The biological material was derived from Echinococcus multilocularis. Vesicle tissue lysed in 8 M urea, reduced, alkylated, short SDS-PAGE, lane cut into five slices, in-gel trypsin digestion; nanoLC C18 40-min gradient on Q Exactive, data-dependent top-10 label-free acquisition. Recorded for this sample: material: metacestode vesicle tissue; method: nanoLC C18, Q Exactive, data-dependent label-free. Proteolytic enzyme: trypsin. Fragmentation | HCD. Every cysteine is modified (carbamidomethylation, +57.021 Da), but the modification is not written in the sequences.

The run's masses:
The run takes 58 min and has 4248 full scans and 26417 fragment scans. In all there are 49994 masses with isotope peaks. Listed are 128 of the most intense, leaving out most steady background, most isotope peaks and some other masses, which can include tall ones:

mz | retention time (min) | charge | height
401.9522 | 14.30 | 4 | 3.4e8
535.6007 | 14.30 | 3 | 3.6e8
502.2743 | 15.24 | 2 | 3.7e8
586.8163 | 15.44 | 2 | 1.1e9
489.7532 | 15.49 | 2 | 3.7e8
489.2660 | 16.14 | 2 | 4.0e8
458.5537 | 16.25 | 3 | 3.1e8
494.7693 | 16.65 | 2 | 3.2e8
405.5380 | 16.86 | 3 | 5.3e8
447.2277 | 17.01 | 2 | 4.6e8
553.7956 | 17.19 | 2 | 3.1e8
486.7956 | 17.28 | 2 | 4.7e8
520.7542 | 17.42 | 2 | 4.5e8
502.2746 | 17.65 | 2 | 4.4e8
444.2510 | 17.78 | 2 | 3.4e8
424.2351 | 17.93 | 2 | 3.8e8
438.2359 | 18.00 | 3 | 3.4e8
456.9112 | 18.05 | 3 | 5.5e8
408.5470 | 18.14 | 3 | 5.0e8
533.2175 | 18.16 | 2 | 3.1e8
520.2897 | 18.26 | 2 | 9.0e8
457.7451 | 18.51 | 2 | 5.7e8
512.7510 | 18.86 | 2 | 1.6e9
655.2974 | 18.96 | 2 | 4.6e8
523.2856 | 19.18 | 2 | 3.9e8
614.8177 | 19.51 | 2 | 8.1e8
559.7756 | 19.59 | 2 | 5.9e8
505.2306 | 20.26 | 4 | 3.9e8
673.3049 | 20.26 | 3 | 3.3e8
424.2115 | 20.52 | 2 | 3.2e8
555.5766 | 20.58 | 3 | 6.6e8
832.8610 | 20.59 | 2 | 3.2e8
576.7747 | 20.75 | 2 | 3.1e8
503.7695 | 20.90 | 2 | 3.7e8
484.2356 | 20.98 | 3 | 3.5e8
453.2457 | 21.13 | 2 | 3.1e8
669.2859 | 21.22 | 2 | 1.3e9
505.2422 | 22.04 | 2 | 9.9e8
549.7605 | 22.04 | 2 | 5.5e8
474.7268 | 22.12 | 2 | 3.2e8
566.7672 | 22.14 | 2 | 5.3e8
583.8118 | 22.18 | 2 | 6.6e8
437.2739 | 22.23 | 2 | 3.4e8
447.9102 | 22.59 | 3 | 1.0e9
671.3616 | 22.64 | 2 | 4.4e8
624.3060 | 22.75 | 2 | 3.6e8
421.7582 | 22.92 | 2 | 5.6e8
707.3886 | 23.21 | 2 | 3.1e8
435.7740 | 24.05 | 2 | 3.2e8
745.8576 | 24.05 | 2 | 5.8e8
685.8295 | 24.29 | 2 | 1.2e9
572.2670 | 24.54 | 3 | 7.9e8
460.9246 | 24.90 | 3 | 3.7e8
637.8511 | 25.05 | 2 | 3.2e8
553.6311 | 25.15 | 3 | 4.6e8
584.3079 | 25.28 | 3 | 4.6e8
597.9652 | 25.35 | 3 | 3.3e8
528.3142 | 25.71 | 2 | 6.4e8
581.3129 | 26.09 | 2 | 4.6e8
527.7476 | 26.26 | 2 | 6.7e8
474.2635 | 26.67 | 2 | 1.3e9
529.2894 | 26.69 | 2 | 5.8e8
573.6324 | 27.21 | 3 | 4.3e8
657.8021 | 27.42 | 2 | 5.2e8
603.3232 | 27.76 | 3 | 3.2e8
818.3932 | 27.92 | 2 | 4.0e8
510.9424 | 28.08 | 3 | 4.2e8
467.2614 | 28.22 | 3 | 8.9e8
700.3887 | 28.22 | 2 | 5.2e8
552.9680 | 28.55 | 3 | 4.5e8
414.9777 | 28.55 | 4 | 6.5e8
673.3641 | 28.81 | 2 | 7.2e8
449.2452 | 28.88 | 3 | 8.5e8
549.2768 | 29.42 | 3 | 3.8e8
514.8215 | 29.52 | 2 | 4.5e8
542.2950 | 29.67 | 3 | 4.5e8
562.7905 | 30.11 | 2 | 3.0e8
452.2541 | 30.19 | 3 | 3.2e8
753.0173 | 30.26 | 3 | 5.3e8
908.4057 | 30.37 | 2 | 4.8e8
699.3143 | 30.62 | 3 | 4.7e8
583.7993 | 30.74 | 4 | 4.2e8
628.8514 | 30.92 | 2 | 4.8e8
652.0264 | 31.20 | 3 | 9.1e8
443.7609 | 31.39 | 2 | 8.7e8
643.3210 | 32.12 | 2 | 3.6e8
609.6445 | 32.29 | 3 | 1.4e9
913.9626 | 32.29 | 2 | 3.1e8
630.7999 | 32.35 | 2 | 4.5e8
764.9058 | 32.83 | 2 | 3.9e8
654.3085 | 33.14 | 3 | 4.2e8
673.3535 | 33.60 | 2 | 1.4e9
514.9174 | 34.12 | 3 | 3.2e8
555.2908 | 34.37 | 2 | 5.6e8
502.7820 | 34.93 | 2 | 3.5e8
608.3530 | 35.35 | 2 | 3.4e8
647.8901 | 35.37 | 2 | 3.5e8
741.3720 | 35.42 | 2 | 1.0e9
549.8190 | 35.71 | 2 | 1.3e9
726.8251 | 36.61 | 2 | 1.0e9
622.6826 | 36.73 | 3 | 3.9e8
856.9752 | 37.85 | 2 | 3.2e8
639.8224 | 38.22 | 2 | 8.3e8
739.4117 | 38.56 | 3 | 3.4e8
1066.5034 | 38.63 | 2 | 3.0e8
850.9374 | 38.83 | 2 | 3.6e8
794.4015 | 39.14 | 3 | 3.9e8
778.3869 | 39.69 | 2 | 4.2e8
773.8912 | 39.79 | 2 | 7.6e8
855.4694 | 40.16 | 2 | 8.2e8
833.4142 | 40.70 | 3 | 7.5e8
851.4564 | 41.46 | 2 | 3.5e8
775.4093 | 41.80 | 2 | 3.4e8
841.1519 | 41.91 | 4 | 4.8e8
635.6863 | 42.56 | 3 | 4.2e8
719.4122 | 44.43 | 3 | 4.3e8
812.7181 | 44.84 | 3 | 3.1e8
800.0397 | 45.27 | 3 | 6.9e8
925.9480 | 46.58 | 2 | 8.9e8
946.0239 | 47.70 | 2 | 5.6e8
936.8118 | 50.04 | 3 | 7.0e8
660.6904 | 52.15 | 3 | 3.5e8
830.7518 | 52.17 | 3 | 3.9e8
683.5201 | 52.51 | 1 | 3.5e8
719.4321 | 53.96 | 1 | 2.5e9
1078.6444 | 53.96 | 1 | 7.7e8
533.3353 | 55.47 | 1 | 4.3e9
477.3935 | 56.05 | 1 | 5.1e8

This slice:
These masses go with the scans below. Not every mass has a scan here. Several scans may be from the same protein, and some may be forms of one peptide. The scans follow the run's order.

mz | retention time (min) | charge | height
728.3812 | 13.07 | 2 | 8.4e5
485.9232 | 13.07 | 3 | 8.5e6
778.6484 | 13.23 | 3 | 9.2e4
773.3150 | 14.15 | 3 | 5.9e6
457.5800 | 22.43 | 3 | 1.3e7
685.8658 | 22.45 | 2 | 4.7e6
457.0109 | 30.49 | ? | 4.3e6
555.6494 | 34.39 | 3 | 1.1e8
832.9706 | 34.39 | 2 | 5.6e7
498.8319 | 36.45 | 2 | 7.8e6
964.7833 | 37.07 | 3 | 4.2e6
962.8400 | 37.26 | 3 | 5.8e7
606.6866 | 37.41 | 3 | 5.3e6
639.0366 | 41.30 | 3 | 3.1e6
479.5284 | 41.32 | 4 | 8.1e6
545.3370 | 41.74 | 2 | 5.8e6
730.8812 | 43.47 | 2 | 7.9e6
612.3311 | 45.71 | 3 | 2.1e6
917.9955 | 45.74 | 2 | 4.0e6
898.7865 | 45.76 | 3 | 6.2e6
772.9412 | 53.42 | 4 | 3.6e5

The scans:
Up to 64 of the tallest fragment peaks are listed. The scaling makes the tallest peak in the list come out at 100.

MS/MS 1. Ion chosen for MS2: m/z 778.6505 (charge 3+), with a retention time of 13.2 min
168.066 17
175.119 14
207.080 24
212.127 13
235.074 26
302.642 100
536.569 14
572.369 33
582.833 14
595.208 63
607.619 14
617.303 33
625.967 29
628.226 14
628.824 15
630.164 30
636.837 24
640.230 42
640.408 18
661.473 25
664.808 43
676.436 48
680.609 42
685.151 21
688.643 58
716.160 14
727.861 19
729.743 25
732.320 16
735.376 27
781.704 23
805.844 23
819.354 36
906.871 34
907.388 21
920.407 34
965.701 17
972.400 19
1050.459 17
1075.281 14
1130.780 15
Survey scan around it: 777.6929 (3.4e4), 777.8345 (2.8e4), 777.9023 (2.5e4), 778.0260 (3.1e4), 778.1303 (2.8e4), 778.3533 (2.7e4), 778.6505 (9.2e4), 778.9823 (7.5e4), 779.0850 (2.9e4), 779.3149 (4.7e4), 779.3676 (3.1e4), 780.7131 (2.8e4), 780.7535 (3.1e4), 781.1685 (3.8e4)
Putative peptide: M[Oxidation]SGTESDSSDSADKTSDEAQNR 90%
Peak labels: 175.12 y1 | 617.30 y5 | 732.32 y6 | 819.35 y7 | 920.41 y8 | 805.84 y15^2 | 906.87 y17^2 | 235.07 b2 | 207.08 a2

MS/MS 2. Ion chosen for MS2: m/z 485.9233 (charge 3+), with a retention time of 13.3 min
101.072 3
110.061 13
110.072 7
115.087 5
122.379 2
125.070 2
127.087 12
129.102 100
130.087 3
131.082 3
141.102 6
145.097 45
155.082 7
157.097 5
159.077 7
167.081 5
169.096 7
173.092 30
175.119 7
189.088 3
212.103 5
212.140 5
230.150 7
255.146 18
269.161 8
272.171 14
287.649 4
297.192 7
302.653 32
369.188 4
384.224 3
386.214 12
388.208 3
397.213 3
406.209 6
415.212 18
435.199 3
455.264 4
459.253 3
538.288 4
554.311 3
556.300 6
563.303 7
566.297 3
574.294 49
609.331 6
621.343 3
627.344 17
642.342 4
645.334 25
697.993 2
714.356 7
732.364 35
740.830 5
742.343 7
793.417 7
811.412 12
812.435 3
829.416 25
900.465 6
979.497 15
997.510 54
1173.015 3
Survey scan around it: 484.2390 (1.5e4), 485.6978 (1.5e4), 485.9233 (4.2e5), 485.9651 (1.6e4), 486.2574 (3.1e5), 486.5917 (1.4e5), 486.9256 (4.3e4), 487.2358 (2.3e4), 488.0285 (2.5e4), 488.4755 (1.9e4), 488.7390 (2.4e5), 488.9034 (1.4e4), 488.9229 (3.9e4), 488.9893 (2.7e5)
Putative peptide: ATGTKPAPSASTNPR 99%
Peak labels: 175.12 y1 | 272.17 y2 | 386.21 y3 | 574.29 y5 | 287.65 y5^2 | 645.33 y6 | 732.36 y7 | 829.42 y8 | 415.21 y8^2 | 900.47 y9 | 997.51 y10 | 563.30 y11^2 | 642.34 y13^2 | 173.09 b2 | 459.25 b5 | 556.30 b6 | 627.34 b7 | 255.15 y2-NH3 | 369.19 y3-NH3 | 714.36 y7-H2O | 811.41 y8-H2O | 406.21 y8-H2O^2 | 979.50 y10-H2O | 155.08 b2-H2O | 212.10 b3-H2O | 609.33 b7-H2O | 793.42 b9-H2O | 397.21 b9-H2O^2 | 145.10 a2 | 131.08 internal-TG-CO | 141.10 internal-PA-CO | 159.08 internal-TG | 169.10 internal-PA | 189.09 internal-ST | 212.14 internal-TK-H2O | 230.15 internal-TK | 297.19 internal-KPA | 384.22 internal-GTKP

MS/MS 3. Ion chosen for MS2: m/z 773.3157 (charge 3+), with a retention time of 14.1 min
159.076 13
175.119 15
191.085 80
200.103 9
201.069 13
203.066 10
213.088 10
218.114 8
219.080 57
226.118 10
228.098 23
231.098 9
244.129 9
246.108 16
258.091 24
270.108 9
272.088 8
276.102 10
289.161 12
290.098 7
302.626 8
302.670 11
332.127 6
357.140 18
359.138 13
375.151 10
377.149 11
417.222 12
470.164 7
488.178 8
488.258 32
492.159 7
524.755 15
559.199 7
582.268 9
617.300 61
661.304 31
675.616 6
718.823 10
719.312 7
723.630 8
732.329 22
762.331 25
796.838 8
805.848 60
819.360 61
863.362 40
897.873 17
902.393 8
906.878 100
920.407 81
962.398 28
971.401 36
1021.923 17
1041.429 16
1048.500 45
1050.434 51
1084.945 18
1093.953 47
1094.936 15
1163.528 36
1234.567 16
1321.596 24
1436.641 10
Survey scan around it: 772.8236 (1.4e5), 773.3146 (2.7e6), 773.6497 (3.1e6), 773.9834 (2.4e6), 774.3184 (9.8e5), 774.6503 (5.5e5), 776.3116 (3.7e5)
Compared with scan 1, the neutral mass is about 16.00 Da lighter. Shared peaks include scan 1's y1, y5, y6, y7, y8, y15^2 and y17^2.
Putative peptide: MSGTESDSSDSADKTSDEAQNR 99%
Peak labels: 175.12 y1 | 289.16 y2 | 417.22 y3 | 488.26 y4 | 617.30 y5 | 732.33 y6 | 819.36 y7 | 920.41 y8 | 1048.50 y9 | 524.76 y9^2 | 1163.53 y10 | 582.27 y10^2 | 1234.57 y11 | 1321.60 y12 | 661.30 y12^2 | 718.82 y13^2 | 762.33 y14^2 | 805.85 y15^2 | 863.36 y16^2 | 906.88 y17^2 | 971.40 y18^2 | 1021.92 y19^2 | 1050.43 y20^2 | 1093.95 y21^2 | 219.08 b2 | 276.10 b3 | 377.15 b4 | 902.39 y8-H2O | 796.84 y15-H2O^2 | 897.87 y17-H2O^2 | 962.40 y18-H2O^2 | 1041.43 y20-H2O^2 | 1084.95 y21-H2O^2 | 201.07 b2-H2O | 258.09 b3-H2O | 359.14 b4-H2O | 488.18 b5-H2O | 191.09 a2 | 159.08 internal-GT | 200.10 internal-AQ | 203.07 internal-SD | 213.09 internal-TE-H2O | 228.10 internal-SGT-H2O | 231.10 internal-TE | 244.13 internal-DK | 246.11 internal-SGT | 272.09 internal-SDS-H2O | 290.10 internal-SDS | 375.15 internal-SGTE

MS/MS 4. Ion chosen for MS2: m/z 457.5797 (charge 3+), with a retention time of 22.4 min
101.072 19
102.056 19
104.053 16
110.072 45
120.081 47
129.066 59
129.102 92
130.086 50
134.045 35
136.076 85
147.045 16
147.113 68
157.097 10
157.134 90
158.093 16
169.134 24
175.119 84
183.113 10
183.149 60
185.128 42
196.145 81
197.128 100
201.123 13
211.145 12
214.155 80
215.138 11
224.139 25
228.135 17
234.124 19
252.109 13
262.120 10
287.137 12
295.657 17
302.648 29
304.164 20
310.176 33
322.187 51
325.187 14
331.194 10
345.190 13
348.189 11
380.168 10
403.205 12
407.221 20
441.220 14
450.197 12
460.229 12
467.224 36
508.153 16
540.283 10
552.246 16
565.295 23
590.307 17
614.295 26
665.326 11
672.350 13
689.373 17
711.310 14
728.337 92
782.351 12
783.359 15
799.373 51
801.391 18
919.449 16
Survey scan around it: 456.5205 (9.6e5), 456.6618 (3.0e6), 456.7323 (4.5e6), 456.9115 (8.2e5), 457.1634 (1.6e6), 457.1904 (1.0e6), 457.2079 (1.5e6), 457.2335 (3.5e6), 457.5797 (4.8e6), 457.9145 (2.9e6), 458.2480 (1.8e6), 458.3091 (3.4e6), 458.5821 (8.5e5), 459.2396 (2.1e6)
Putative peptide: QIPINHQVMYK 99%
Peak labels: 147.11 y1 | 310.18 y2 | 441.22 y3 | 540.28 y4 | 403.21 y6^2 | 919.45 y7 | 460.23 y7^2 | 565.30 y9^2 | 129.10 y1-H2O | 130.09 y1-NH3 | 224.14 b2-H2O | 407.22 b7-H2O^2 | 101.07 a1 | 214.16 a2 | 325.19 internal-PIN | 380.17 internal-NHQ | 590.31 internal-PINHQ | 689.37 internal-PINHQV | 104.05 Imm-M | 110.07 Imm-H | 136.08 Imm-Y

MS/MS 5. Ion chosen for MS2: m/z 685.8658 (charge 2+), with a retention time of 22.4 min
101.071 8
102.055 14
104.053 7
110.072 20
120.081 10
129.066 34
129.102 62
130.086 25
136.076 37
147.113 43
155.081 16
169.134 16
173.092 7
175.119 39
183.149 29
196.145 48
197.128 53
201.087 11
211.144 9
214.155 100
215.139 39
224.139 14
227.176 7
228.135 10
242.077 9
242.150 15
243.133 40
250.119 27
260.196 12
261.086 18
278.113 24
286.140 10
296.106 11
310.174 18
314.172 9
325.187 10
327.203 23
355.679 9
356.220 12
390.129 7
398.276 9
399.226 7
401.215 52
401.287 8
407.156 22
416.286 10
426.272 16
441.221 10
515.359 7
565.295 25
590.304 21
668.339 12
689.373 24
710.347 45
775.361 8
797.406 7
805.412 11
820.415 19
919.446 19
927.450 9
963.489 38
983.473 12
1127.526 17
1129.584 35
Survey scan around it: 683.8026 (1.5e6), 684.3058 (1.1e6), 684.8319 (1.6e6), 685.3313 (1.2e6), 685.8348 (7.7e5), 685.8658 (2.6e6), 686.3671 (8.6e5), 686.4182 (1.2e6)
Same neutral mass as scan 4, in a different charge state and at about the same time. Recurring here: scan 4's y1, y2, y3, y7 and y9^2.
Putative peptide: QIPINHQVMYK 99%
Peak labels: 147.11 y1 | 310.17 y2 | 441.22 y3 | 668.34 y5 | 805.41 y6 | 919.45 y7 | 1129.58 y9 | 565.30 y9^2 | 242.15 b2 | 129.10 y1-H2O | 130.09 y1-NH3 | 224.14 b2-H2O | 101.07 a1 | 214.16 a2 | 325.19 internal-PIN | 590.30 internal-PINHQ | 689.37 internal-PINHQV | 104.05 Imm-M | 110.07 Imm-H | 136.08 Imm-Y

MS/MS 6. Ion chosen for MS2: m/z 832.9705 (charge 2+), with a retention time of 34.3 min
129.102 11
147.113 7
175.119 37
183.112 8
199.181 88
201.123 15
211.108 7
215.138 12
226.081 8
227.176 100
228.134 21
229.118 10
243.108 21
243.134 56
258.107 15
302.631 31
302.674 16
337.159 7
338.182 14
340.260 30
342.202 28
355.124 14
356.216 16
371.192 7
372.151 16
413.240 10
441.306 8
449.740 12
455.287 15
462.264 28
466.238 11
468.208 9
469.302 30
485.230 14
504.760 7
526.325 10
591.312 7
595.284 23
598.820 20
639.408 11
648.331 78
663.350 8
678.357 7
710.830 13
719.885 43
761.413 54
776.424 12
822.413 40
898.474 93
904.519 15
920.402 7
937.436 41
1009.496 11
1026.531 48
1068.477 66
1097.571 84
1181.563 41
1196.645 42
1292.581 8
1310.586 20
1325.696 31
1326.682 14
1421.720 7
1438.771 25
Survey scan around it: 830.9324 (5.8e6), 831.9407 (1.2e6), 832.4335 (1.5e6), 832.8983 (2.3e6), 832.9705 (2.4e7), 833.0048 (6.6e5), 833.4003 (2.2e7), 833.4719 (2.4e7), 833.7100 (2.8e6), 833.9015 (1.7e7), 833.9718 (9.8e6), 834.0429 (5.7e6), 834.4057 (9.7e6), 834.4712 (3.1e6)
Putative peptide: LILEVAQHLGESTVR 99%
Peak labels: 175.12 y1 | 462.26 y4 | 591.31 y5 | 648.33 y6 | 761.41 y7 | 898.47 y8 | 449.74 y8^2 | 1026.53 y9 | 1097.57 y10 | 1196.65 y11 | 598.82 y11^2 | 663.35 y12^2 | 1438.77 y13 | 719.89 y13^2 | 776.42 y14^2 | 227.18 b2 | 340.26 b3 | 469.30 b4 | 639.41 b6 | 904.52 b8 | 504.76 y9-H2O^2 | 199.18 a2 | 441.31 a4 | 183.11 internal-TV-H2O | 201.12 internal-TV | 211.11 internal-EV-H2O | 215.14 internal-LE-CO | 229.12 internal-EV | 243.13 internal-LE | 342.20 internal-LEV | 356.22 internal-ILE | 413.24 internal-LEVA | 455.29 internal-ILEV

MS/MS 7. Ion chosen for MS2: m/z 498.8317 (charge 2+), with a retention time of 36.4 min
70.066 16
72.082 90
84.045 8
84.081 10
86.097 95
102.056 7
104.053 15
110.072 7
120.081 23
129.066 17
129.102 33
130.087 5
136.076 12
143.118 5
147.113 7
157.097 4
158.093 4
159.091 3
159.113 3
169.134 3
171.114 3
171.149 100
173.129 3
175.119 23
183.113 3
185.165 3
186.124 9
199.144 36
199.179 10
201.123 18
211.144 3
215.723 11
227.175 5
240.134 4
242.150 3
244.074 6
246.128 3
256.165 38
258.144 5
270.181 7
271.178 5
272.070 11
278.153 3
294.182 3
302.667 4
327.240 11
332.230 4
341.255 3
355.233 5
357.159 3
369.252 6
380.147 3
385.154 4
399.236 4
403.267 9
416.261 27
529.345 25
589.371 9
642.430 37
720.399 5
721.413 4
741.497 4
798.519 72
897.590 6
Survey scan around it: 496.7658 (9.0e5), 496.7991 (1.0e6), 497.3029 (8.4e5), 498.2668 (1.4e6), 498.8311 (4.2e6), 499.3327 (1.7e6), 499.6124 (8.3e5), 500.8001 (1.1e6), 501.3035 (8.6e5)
Putative peptide: VVGVLLGALR 99%
Peak labels: 175.12 y1 | 416.26 y4 | 529.35 y5 | 642.43 y6 | 741.50 y7 | 798.52 y8 | 897.59 y9 | 199.14 b2 | 256.17 b3 | 355.23 b4 | 158.09 y1-NH3 | 271.18 y2-NH3 | 399.24 y4-NH3 | 171.15 a2 | 327.24 a4 | 129.07 internal-GA | 129.10 internal-VG-CO | 143.12 internal-LG-CO | 157.10 internal-VG | 171.11 internal-LG | 199.18 internal-LL-CO | 227.18 internal-LL | 242.15 internal-LGA | 270.18 internal-GVL | 369.25 internal-VGVL | 72.08 Imm-V | 86.10 Imm-L/I

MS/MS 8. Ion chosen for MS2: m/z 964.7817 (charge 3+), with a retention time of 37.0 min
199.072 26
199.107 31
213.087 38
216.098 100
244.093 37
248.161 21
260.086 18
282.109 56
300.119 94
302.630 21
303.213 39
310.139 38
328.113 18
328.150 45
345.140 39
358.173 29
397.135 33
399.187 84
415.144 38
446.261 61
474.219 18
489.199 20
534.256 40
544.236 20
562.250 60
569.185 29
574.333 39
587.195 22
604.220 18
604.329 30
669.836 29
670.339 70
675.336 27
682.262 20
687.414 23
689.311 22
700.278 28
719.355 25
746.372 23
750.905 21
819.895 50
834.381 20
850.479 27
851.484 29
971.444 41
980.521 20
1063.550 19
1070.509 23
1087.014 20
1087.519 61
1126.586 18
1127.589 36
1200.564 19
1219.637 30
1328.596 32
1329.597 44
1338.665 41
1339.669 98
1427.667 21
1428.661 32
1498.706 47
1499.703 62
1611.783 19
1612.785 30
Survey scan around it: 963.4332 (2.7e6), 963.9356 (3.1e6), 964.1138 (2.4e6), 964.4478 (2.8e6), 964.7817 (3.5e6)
Putative peptide: TNESDGIPTEAYIAVEEVHDDGTPTTK picked at isotope +3 99%
Peak labels: 248.16 y2 | 446.26 y4 | 604.33 y6 | 719.36 y7 | 834.38 y8 | 971.44 y9 | 1070.51 y10 | 1328.60 y12 | 1427.67 y13 | 1498.71 y14 | 1611.78 y15 | 1087.01 y20^2 | 216.10 b2 | 345.14 b3 | 604.22 b6 | 199.07 b2-NH3 | 328.11 b3-NH3 | 415.14 b4-NH3 | 587.20 b6-NH3 | 700.28 b7-NH3 | 260.09 internal-SDG | 310.14 internal-PTE-H2O | 328.15 internal-PTE | 399.19 internal-PTEA | 562.25 internal-PTEAY | 675.34 internal-PTEAYI | 1087.52 y20^2+i | 1329.60 y12+i | 1428.66 y13+i | 1499.70 y14+i | 1612.79 y15+i

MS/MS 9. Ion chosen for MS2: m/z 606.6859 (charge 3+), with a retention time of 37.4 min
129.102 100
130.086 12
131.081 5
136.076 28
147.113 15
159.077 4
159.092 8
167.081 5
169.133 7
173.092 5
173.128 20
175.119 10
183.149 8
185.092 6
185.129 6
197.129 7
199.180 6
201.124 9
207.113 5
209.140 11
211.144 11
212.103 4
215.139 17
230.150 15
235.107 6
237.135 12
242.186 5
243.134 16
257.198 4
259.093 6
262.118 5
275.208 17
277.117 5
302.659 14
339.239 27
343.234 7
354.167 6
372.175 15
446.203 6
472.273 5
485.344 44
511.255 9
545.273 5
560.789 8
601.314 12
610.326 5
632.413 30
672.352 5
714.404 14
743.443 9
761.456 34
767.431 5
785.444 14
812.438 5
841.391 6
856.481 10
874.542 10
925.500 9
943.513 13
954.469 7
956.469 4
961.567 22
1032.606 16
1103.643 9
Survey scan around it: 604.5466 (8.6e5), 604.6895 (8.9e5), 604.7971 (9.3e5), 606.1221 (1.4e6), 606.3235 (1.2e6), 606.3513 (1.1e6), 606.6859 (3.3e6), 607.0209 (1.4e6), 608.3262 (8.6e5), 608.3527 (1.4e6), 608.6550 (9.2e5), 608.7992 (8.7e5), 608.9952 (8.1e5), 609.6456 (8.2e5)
Putative peptide: TKIEELAASIEFPLKK picked at isotope +1 99%
Peak labels: 147.11 y1 | 275.21 y2 | 485.34 y4 | 632.41 y5 | 761.46 y6 | 874.54 y7 | 961.57 y8 | 1032.61 y9 | 1103.64 y10 | 230.15 b2 | 343.23 b3 | 472.27 b4 | 601.31 b5 | 714.40 b6 | 785.44 b7 | 856.48 b8 | 943.51 b9 | 129.10 y1-H2O | 130.09 y1-NH3 | 257.20 y2-H2O | 743.44 y6-H2O | 767.43 b7-H2O | 925.50 b9-H2O | 131.08 internal-AS-CO | 159.08 internal-AS | 173.13 internal-SI-CO | 183.15 internal-PL-CO | 185.13 internal-LA | 201.12 internal-SI | 211.14 internal-PL | 215.14 internal-IE-CO | 242.19 internal-KI | 243.13 internal-IE | 259.09 internal-EE | 277.12 internal-EF | 339.24 internal-PLK | 354.17 internal-IEE-H2O | 372.18 internal-IEE

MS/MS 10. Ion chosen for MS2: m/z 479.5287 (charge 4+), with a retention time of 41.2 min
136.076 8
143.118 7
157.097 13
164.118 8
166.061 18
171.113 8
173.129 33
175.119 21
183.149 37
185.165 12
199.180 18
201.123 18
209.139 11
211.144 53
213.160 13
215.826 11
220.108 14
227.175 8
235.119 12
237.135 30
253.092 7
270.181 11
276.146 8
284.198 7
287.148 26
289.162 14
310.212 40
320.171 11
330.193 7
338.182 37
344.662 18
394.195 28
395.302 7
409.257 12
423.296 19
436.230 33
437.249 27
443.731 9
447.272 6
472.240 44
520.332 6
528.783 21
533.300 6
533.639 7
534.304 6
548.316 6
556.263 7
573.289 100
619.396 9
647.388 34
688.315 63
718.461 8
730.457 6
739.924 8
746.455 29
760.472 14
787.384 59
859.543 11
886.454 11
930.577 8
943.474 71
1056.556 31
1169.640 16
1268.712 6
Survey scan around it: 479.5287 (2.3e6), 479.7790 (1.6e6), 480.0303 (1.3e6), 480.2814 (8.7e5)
Putative peptide: VTVHPLVLLGVVDHFNR 98%
Peak labels: 175.12 y1 | 289.16 y2 | 436.23 y3 | 573.29 y4 | 287.15 y4^2 | 688.32 y5 | 344.66 y5^2 | 787.38 y6 | 394.20 y6^2 | 886.45 y7 | 443.73 y7^2 | 943.47 y8 | 472.24 y8^2 | 1056.56 y9 | 528.78 y9^2 | 1169.64 y10 | 1268.71 y11 | 739.92 y13^2 | 201.12 b2 | 437.25 b4 | 534.30 b5 | 647.39 b6 | 746.46 b7 | 859.54 b8 | 556.26 y4-NH3 | 173.13 a2 | 409.26 a4 | 619.40 a6 | 718.46 a7 | 143.12 internal-LG-CO | 157.10 internal-GV | 171.11 internal-LG | 183.15 internal-PL-CO | 185.17 internal-LV-CO | 199.18 internal-LL-CO | 209.14 internal-VH-CO | 211.14 internal-PL | 213.16 internal-LV | 227.18 internal-LL | 235.12 internal-HP | 237.14 internal-VH | 253.09 internal-DH | 270.18 internal-LGV | 284.20 internal-LLG | 310.21 internal-PLV | 320.17 internal-TVH-H2O | 338.18 internal-TVH | 423.30 internal-PLVL | 447.27 internal-VHPL

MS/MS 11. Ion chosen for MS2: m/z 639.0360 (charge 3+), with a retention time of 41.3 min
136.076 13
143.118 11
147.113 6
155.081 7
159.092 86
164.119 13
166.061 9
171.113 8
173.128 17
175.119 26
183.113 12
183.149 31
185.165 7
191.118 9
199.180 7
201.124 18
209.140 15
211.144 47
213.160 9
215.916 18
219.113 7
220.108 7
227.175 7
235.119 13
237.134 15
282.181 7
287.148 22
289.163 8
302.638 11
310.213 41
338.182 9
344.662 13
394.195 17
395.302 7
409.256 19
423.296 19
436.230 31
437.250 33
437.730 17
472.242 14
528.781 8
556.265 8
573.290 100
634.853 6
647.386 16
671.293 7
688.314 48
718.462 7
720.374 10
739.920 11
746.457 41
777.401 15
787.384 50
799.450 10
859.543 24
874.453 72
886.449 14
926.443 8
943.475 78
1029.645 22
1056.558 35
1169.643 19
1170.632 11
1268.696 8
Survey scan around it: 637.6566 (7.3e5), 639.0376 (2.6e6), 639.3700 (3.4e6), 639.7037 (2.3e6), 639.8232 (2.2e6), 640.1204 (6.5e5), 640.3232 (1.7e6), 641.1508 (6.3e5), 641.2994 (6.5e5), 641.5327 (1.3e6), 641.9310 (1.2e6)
The same neutral mass as scan 10, in a different charge state and at about the same time. The peaks in common include scan 10's y6^2, y7, y8, y8^2, y9, y9^2, y10 and y13^2.
Putative peptide: VTVHPLVLLGVVDHFNR 99%
Peak labels: 175.12 y1 | 289.16 y2 | 436.23 y3 | 573.29 y4 | 287.15 y4^2 | 688.31 y5 | 344.66 y5^2 | 787.38 y6 | 394.20 y6^2 | 886.45 y7 | 943.48 y8 | 472.24 y8^2 | 1056.56 y9 | 528.78 y9^2 | 1169.64 y10 | 634.85 y11^2 | 739.92 y13^2 | 201.12 b2 | 437.25 b4 | 647.39 b6 | 746.46 b7 | 859.54 b8 | 1029.65 b10 | 556.27 y4-NH3 | 671.29 y5-NH3 | 926.44 y8-NH3 | 799.45 y14-H2O^2 | 183.11 b2-H2O | 282.18 b3-H2O | 173.13 a2 | 409.26 a4 | 718.46 a7 | 143.12 internal-LG-CO | 171.11 internal-LG | 183.15 internal-PL-CO | 185.17 internal-LV-CO | 199.18 internal-LL-CO | 209.14 internal-VH-CO | 211.14 internal-PL | 213.16 internal-LV | 227.18 internal-LL | 235.12 internal-HP | 237.13 internal-VH | 310.21 internal-PLV | 338.18 internal-TVH | 423.30 internal-PLVL

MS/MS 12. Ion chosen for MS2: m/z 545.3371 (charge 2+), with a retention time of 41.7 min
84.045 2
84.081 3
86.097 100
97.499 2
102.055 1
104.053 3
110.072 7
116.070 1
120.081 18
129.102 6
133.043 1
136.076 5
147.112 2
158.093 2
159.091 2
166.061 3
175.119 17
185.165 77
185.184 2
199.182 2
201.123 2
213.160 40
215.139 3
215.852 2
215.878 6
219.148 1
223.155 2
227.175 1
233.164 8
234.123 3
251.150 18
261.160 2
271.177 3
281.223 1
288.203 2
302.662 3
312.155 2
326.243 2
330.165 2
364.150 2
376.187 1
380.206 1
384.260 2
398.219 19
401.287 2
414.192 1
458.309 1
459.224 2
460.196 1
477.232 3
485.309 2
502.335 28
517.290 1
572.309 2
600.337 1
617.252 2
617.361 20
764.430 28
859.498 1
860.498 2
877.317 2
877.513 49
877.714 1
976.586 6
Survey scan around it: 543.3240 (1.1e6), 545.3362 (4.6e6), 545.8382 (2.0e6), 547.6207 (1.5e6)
Putative peptide: IVLFDTLIR 99%
Peak labels: 175.12 y1 | 288.20 y2 | 401.29 y3 | 502.34 y4 | 617.36 y5 | 764.43 y6 | 877.51 y7 | 976.59 y8 | 213.16 b2 | 326.24 b3 | 158.09 y1-NH3 | 271.18 y2-NH3 | 384.26 y3-NH3 | 485.31 y4-NH3 | 600.34 y5-NH3 | 859.50 y7-H2O | 185.17 a2 | 199.18 internal-LI-CO | 215.14 internal-TL | 227.18 internal-LI | 233.16 internal-LF-CO | 261.16 internal-LF | 312.16 internal-DTL-H2O | 330.17 internal-DTL | 364.15 internal-FDT | 376.19 internal-LFD | 477.23 internal-LFDT | 86.10 Imm-L/I | 120.08 Imm-F

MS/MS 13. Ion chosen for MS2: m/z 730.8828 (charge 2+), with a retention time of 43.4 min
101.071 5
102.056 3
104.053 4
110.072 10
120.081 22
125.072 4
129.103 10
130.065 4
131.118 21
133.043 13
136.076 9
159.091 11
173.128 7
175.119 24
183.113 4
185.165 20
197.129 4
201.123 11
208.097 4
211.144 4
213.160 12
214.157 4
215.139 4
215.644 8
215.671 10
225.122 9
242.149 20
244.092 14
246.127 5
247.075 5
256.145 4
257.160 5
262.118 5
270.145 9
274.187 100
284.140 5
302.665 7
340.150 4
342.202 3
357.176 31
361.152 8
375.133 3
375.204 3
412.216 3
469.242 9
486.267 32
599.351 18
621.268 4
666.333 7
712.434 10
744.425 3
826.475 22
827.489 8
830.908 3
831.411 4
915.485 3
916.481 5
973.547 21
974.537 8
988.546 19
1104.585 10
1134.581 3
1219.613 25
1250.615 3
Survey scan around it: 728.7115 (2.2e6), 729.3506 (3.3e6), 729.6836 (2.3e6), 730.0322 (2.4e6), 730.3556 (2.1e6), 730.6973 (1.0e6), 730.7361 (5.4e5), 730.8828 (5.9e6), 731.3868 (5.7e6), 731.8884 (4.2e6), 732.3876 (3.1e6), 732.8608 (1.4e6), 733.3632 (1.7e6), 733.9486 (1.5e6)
Putative peptide: LQDMFNLLPDVR 99%
Peak labels: 175.12 y1 | 274.19 y2 | 486.27 y4 | 599.35 y5 | 712.43 y6 | 826.48 y7 | 973.55 y8 | 1104.59 y9 | 1219.61 y10 | 242.15 b2 | 357.18 b3 | 257.16 y2-NH3 | 469.24 y4-NH3 | 225.12 b2-NH3 | 340.15 b3-NH3 | 214.16 a2 | 211.14 internal-LP | 244.09 internal-QD | 247.08 internal-DM | 262.12 internal-FN | 375.13 internal-QDM | 375.20 internal-FNL | 101.07 Imm-Q | 104.05 Imm-M | 120.08 Imm-F

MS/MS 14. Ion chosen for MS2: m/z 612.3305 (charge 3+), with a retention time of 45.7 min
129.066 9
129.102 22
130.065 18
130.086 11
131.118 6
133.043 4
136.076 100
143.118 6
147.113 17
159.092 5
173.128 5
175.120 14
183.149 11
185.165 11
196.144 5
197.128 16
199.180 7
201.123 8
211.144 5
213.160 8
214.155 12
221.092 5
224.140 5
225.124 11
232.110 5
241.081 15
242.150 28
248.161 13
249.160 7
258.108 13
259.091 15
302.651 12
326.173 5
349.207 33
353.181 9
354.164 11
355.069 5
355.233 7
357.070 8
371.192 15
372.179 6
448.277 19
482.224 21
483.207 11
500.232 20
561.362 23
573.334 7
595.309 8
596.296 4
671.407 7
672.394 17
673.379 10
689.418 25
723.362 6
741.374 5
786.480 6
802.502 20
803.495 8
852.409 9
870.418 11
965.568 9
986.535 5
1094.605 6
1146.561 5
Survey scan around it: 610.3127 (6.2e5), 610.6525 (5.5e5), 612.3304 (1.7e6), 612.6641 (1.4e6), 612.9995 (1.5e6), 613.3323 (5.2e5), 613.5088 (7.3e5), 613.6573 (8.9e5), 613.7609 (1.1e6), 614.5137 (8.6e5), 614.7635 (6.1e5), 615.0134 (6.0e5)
Putative peptide: QLEEIQEYLQLVTTK 99%
Peak labels: 147.11 y1 | 248.16 y2 | 349.21 y3 | 448.28 y4 | 561.36 y5 | 689.42 y6 | 802.50 y7 | 965.57 y8 | 1094.61 y9 | 242.15 b2 | 371.19 b3 | 500.23 b4 | 741.37 b6 | 870.42 b7 | 1146.56 b9 | 129.10 y1-H2O | 130.09 y1-NH3 | 671.41 y6-H2O | 672.39 y6-NH3 | 224.14 b2-H2O | 225.12 b2-NH3 | 353.18 b3-H2O | 354.16 b3-NH3 | 482.22 b4-H2O | 483.21 b4-NH3 | 595.31 b5-H2O | 596.30 b5-NH3 | 723.36 b6-H2O | 852.41 b7-H2O | 214.16 a2 | 173.13 internal-VT-CO | 185.17 internal-LV-CO | 201.12 internal-VT | 213.16 internal-LV | 241.08 internal-EE-H2O | 258.11 internal-QE | 259.09 internal-EE | 355.23 internal-LQL | 372.18 internal-LEE | 136.08 Imm-Y

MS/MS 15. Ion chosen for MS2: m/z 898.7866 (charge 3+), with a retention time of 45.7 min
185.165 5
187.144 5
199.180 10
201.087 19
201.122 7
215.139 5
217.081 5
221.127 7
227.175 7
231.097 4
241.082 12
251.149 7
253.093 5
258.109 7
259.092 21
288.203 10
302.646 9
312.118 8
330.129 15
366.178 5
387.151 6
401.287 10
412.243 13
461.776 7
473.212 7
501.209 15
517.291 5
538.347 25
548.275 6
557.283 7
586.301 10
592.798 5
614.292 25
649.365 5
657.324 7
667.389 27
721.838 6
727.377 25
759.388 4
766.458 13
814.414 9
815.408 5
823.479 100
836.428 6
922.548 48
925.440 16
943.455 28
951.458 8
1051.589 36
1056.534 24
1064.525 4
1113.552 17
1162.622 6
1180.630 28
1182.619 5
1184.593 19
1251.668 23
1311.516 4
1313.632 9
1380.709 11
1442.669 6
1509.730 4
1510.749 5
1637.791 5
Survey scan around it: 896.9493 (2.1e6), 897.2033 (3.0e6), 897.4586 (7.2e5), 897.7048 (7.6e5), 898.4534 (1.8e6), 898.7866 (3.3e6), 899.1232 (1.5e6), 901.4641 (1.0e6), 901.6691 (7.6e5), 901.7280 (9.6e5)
Putative peptide: TFDHLLSEIGAEEAEEVGVEHLLR picked at isotope +1 99%
Peak labels: 288.20 y2 | 401.29 y3 | 538.35 y4 | 667.39 y5 | 766.46 y6 | 823.48 y7 | 412.24 y7^2 | 922.55 y8 | 461.78 y8^2 | 1051.59 y9 | 1180.63 y10 | 1251.67 y11 | 1380.71 y12 | 501.21 b4 | 614.29 b5 | 727.38 b6 | 814.41 b7 | 943.46 b8 | 1056.53 b9 | 1113.55 b10 | 557.28 b10^2 | 1184.59 b11 | 592.80 b11^2 | 1313.63 b12 | 657.32 b12^2 | 1442.67 b13 | 721.84 b13^2 | 517.29 y9-H2O^2 | 1162.62 y10-H2O | 925.44 b8-H2O | 548.28 b10-H2O^2 | 221.13 a2 | 473.21 a4 | 586.30 a5 | 199.18 internal-LL-CO | 201.09 internal-AE | 201.12 internal-LS | 217.08 internal-SE | 227.18 internal-LL | 231.10 internal-EE-CO | 241.08 internal-EE-H2O | 251.15 internal-HL | 253.09 internal-DH | 258.11 internal-GAE | 259.09 internal-EE | 312.12 internal-AEE-H2O | 330.13 internal-AEE | 366.18 internal-DHL | 387.15 internal-GAEE

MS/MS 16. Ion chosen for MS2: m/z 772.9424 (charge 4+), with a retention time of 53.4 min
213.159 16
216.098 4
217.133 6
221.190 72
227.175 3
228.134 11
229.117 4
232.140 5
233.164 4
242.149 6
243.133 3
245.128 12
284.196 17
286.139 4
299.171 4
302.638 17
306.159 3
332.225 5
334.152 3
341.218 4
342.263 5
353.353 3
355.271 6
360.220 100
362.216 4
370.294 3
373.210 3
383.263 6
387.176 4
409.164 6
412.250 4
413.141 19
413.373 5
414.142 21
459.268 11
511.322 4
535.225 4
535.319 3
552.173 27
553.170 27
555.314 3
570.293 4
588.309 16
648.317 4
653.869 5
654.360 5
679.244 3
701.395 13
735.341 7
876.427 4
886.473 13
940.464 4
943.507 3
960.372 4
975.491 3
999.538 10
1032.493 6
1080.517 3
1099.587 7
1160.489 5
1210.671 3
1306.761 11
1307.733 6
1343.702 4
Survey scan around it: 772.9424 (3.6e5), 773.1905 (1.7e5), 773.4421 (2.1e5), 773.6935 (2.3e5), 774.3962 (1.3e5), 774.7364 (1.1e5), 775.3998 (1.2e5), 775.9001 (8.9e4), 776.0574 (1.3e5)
Putative peptide: IVAVIGAVVDVQFDDKLPPILNALEVQGR 90%
Peak labels: 232.14 y2 | 459.27 y4 | 588.31 y5 | 701.40 y6 | 886.47 y8 | 653.87 y12^2 | 213.16 b2 | 284.20 b3 | 383.26 b4 | 570.29 y5-H2O | 355.27 a4

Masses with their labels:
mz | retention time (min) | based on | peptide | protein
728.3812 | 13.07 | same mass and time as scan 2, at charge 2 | ATGTKPAPSASTNPR | ATP synthase subunit beta (A0A068YCF1)
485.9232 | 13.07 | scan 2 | ATGTKPAPSASTNPR | ATP synthase subunit beta (A0A068YCF1)
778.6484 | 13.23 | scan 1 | M[Oxidation]SGTESDSSDSADKTSDEAQNR | CAAX prenyl protease (A0A068YDB6)
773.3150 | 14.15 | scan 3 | MSGTESDSSDSADKTSDEAQNR | CAAX prenyl protease (A0A068YDB6)
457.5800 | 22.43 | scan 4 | QIPINHQVMYK | 26S proteasome non ATPase regulatory subunit 7 (A0A068Y4B6)
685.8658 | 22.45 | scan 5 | QIPINHQVMYK | 26S proteasome non ATPase regulatory subunit 7 (A0A068Y4B6)
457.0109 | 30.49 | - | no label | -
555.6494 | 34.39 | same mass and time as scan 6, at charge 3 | LILEVAQHLGESTVR | ATP synthase subunit beta (A0A068YCF1)
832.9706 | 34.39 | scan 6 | LILEVAQHLGESTVR | ATP synthase subunit beta (A0A068YCF1)
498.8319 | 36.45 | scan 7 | VVGVLLGALR | 26S proteasome non ATPase regulatory subunit 7 (A0A068Y4B6)
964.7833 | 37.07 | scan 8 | TNESDGIPTEAYIAVEEVHDDGTPTTK picked at isotope +3 | 26S proteasome non ATPase regulatory subunit 7 (A0A068Y4B6)
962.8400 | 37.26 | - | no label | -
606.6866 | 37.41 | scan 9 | TKIEELAASIEFPLKK picked at isotope +1 | CAAX prenyl protease (A0A068YDB6)
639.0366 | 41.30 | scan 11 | VTVHPLVLLGVVDHFNR | 26S proteasome non ATPase regulatory subunit 7 (A0A068Y4B6)
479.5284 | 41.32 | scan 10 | VTVHPLVLLGVVDHFNR | 26S proteasome non ATPase regulatory subunit 7 (A0A068Y4B6)
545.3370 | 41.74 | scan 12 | IVLFDTLIR | CAAX prenyl protease (A0A068YDB6)
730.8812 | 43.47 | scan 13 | LQDMFNLLPDVR | 26S proteasome non ATPase regulatory subunit 7 (A0A068Y4B6)
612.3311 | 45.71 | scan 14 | QLEEIQEYLQLVTTK | 26S proteasome non ATPase regulatory subunit 7 (A0A068Y4B6)
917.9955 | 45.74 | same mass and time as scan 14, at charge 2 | QLEEIQEYLQLVTTK | 26S proteasome non ATPase regulatory subunit 7 (A0A068Y4B6)
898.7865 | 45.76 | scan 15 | TFDHLLSEIGAEEAEEVGVEHLLR picked at isotope +1 | 26S proteasome non ATPase regulatory subunit 7 (A0A068Y4B6)
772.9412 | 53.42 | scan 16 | IVAVIGAVVDVQFDDKLPPILNALEVQGR | ATP synthase subunit beta (A0A068YCF1)

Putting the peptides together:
- Scans 1, 3, 9 and 12: 3 peptides of CAAX prenyl protease (EmuJ_001023600, A0A068YDB6). These scans cover residues 241-256, 282-290 and 294-315 of its 401 residues.
- Scans 2, 6 and 16: 3 peptides of ATP synthase subunit beta (EmuJ_000752000, A0A068YCF1). These scans cover residues 38-52, 55-83 and 87-101 of its 524 residues.
- Scans 4, 5, 7, 8, 10, 11, 13, 14 and 15: 7 peptides of 26S proteasome non ATPase regulatory subunit 7 (EmuJ_000687300, A0A068Y4B6). These scans cover residues 22-38, 49-58, 142-192 and 219-256 of its 352 residues.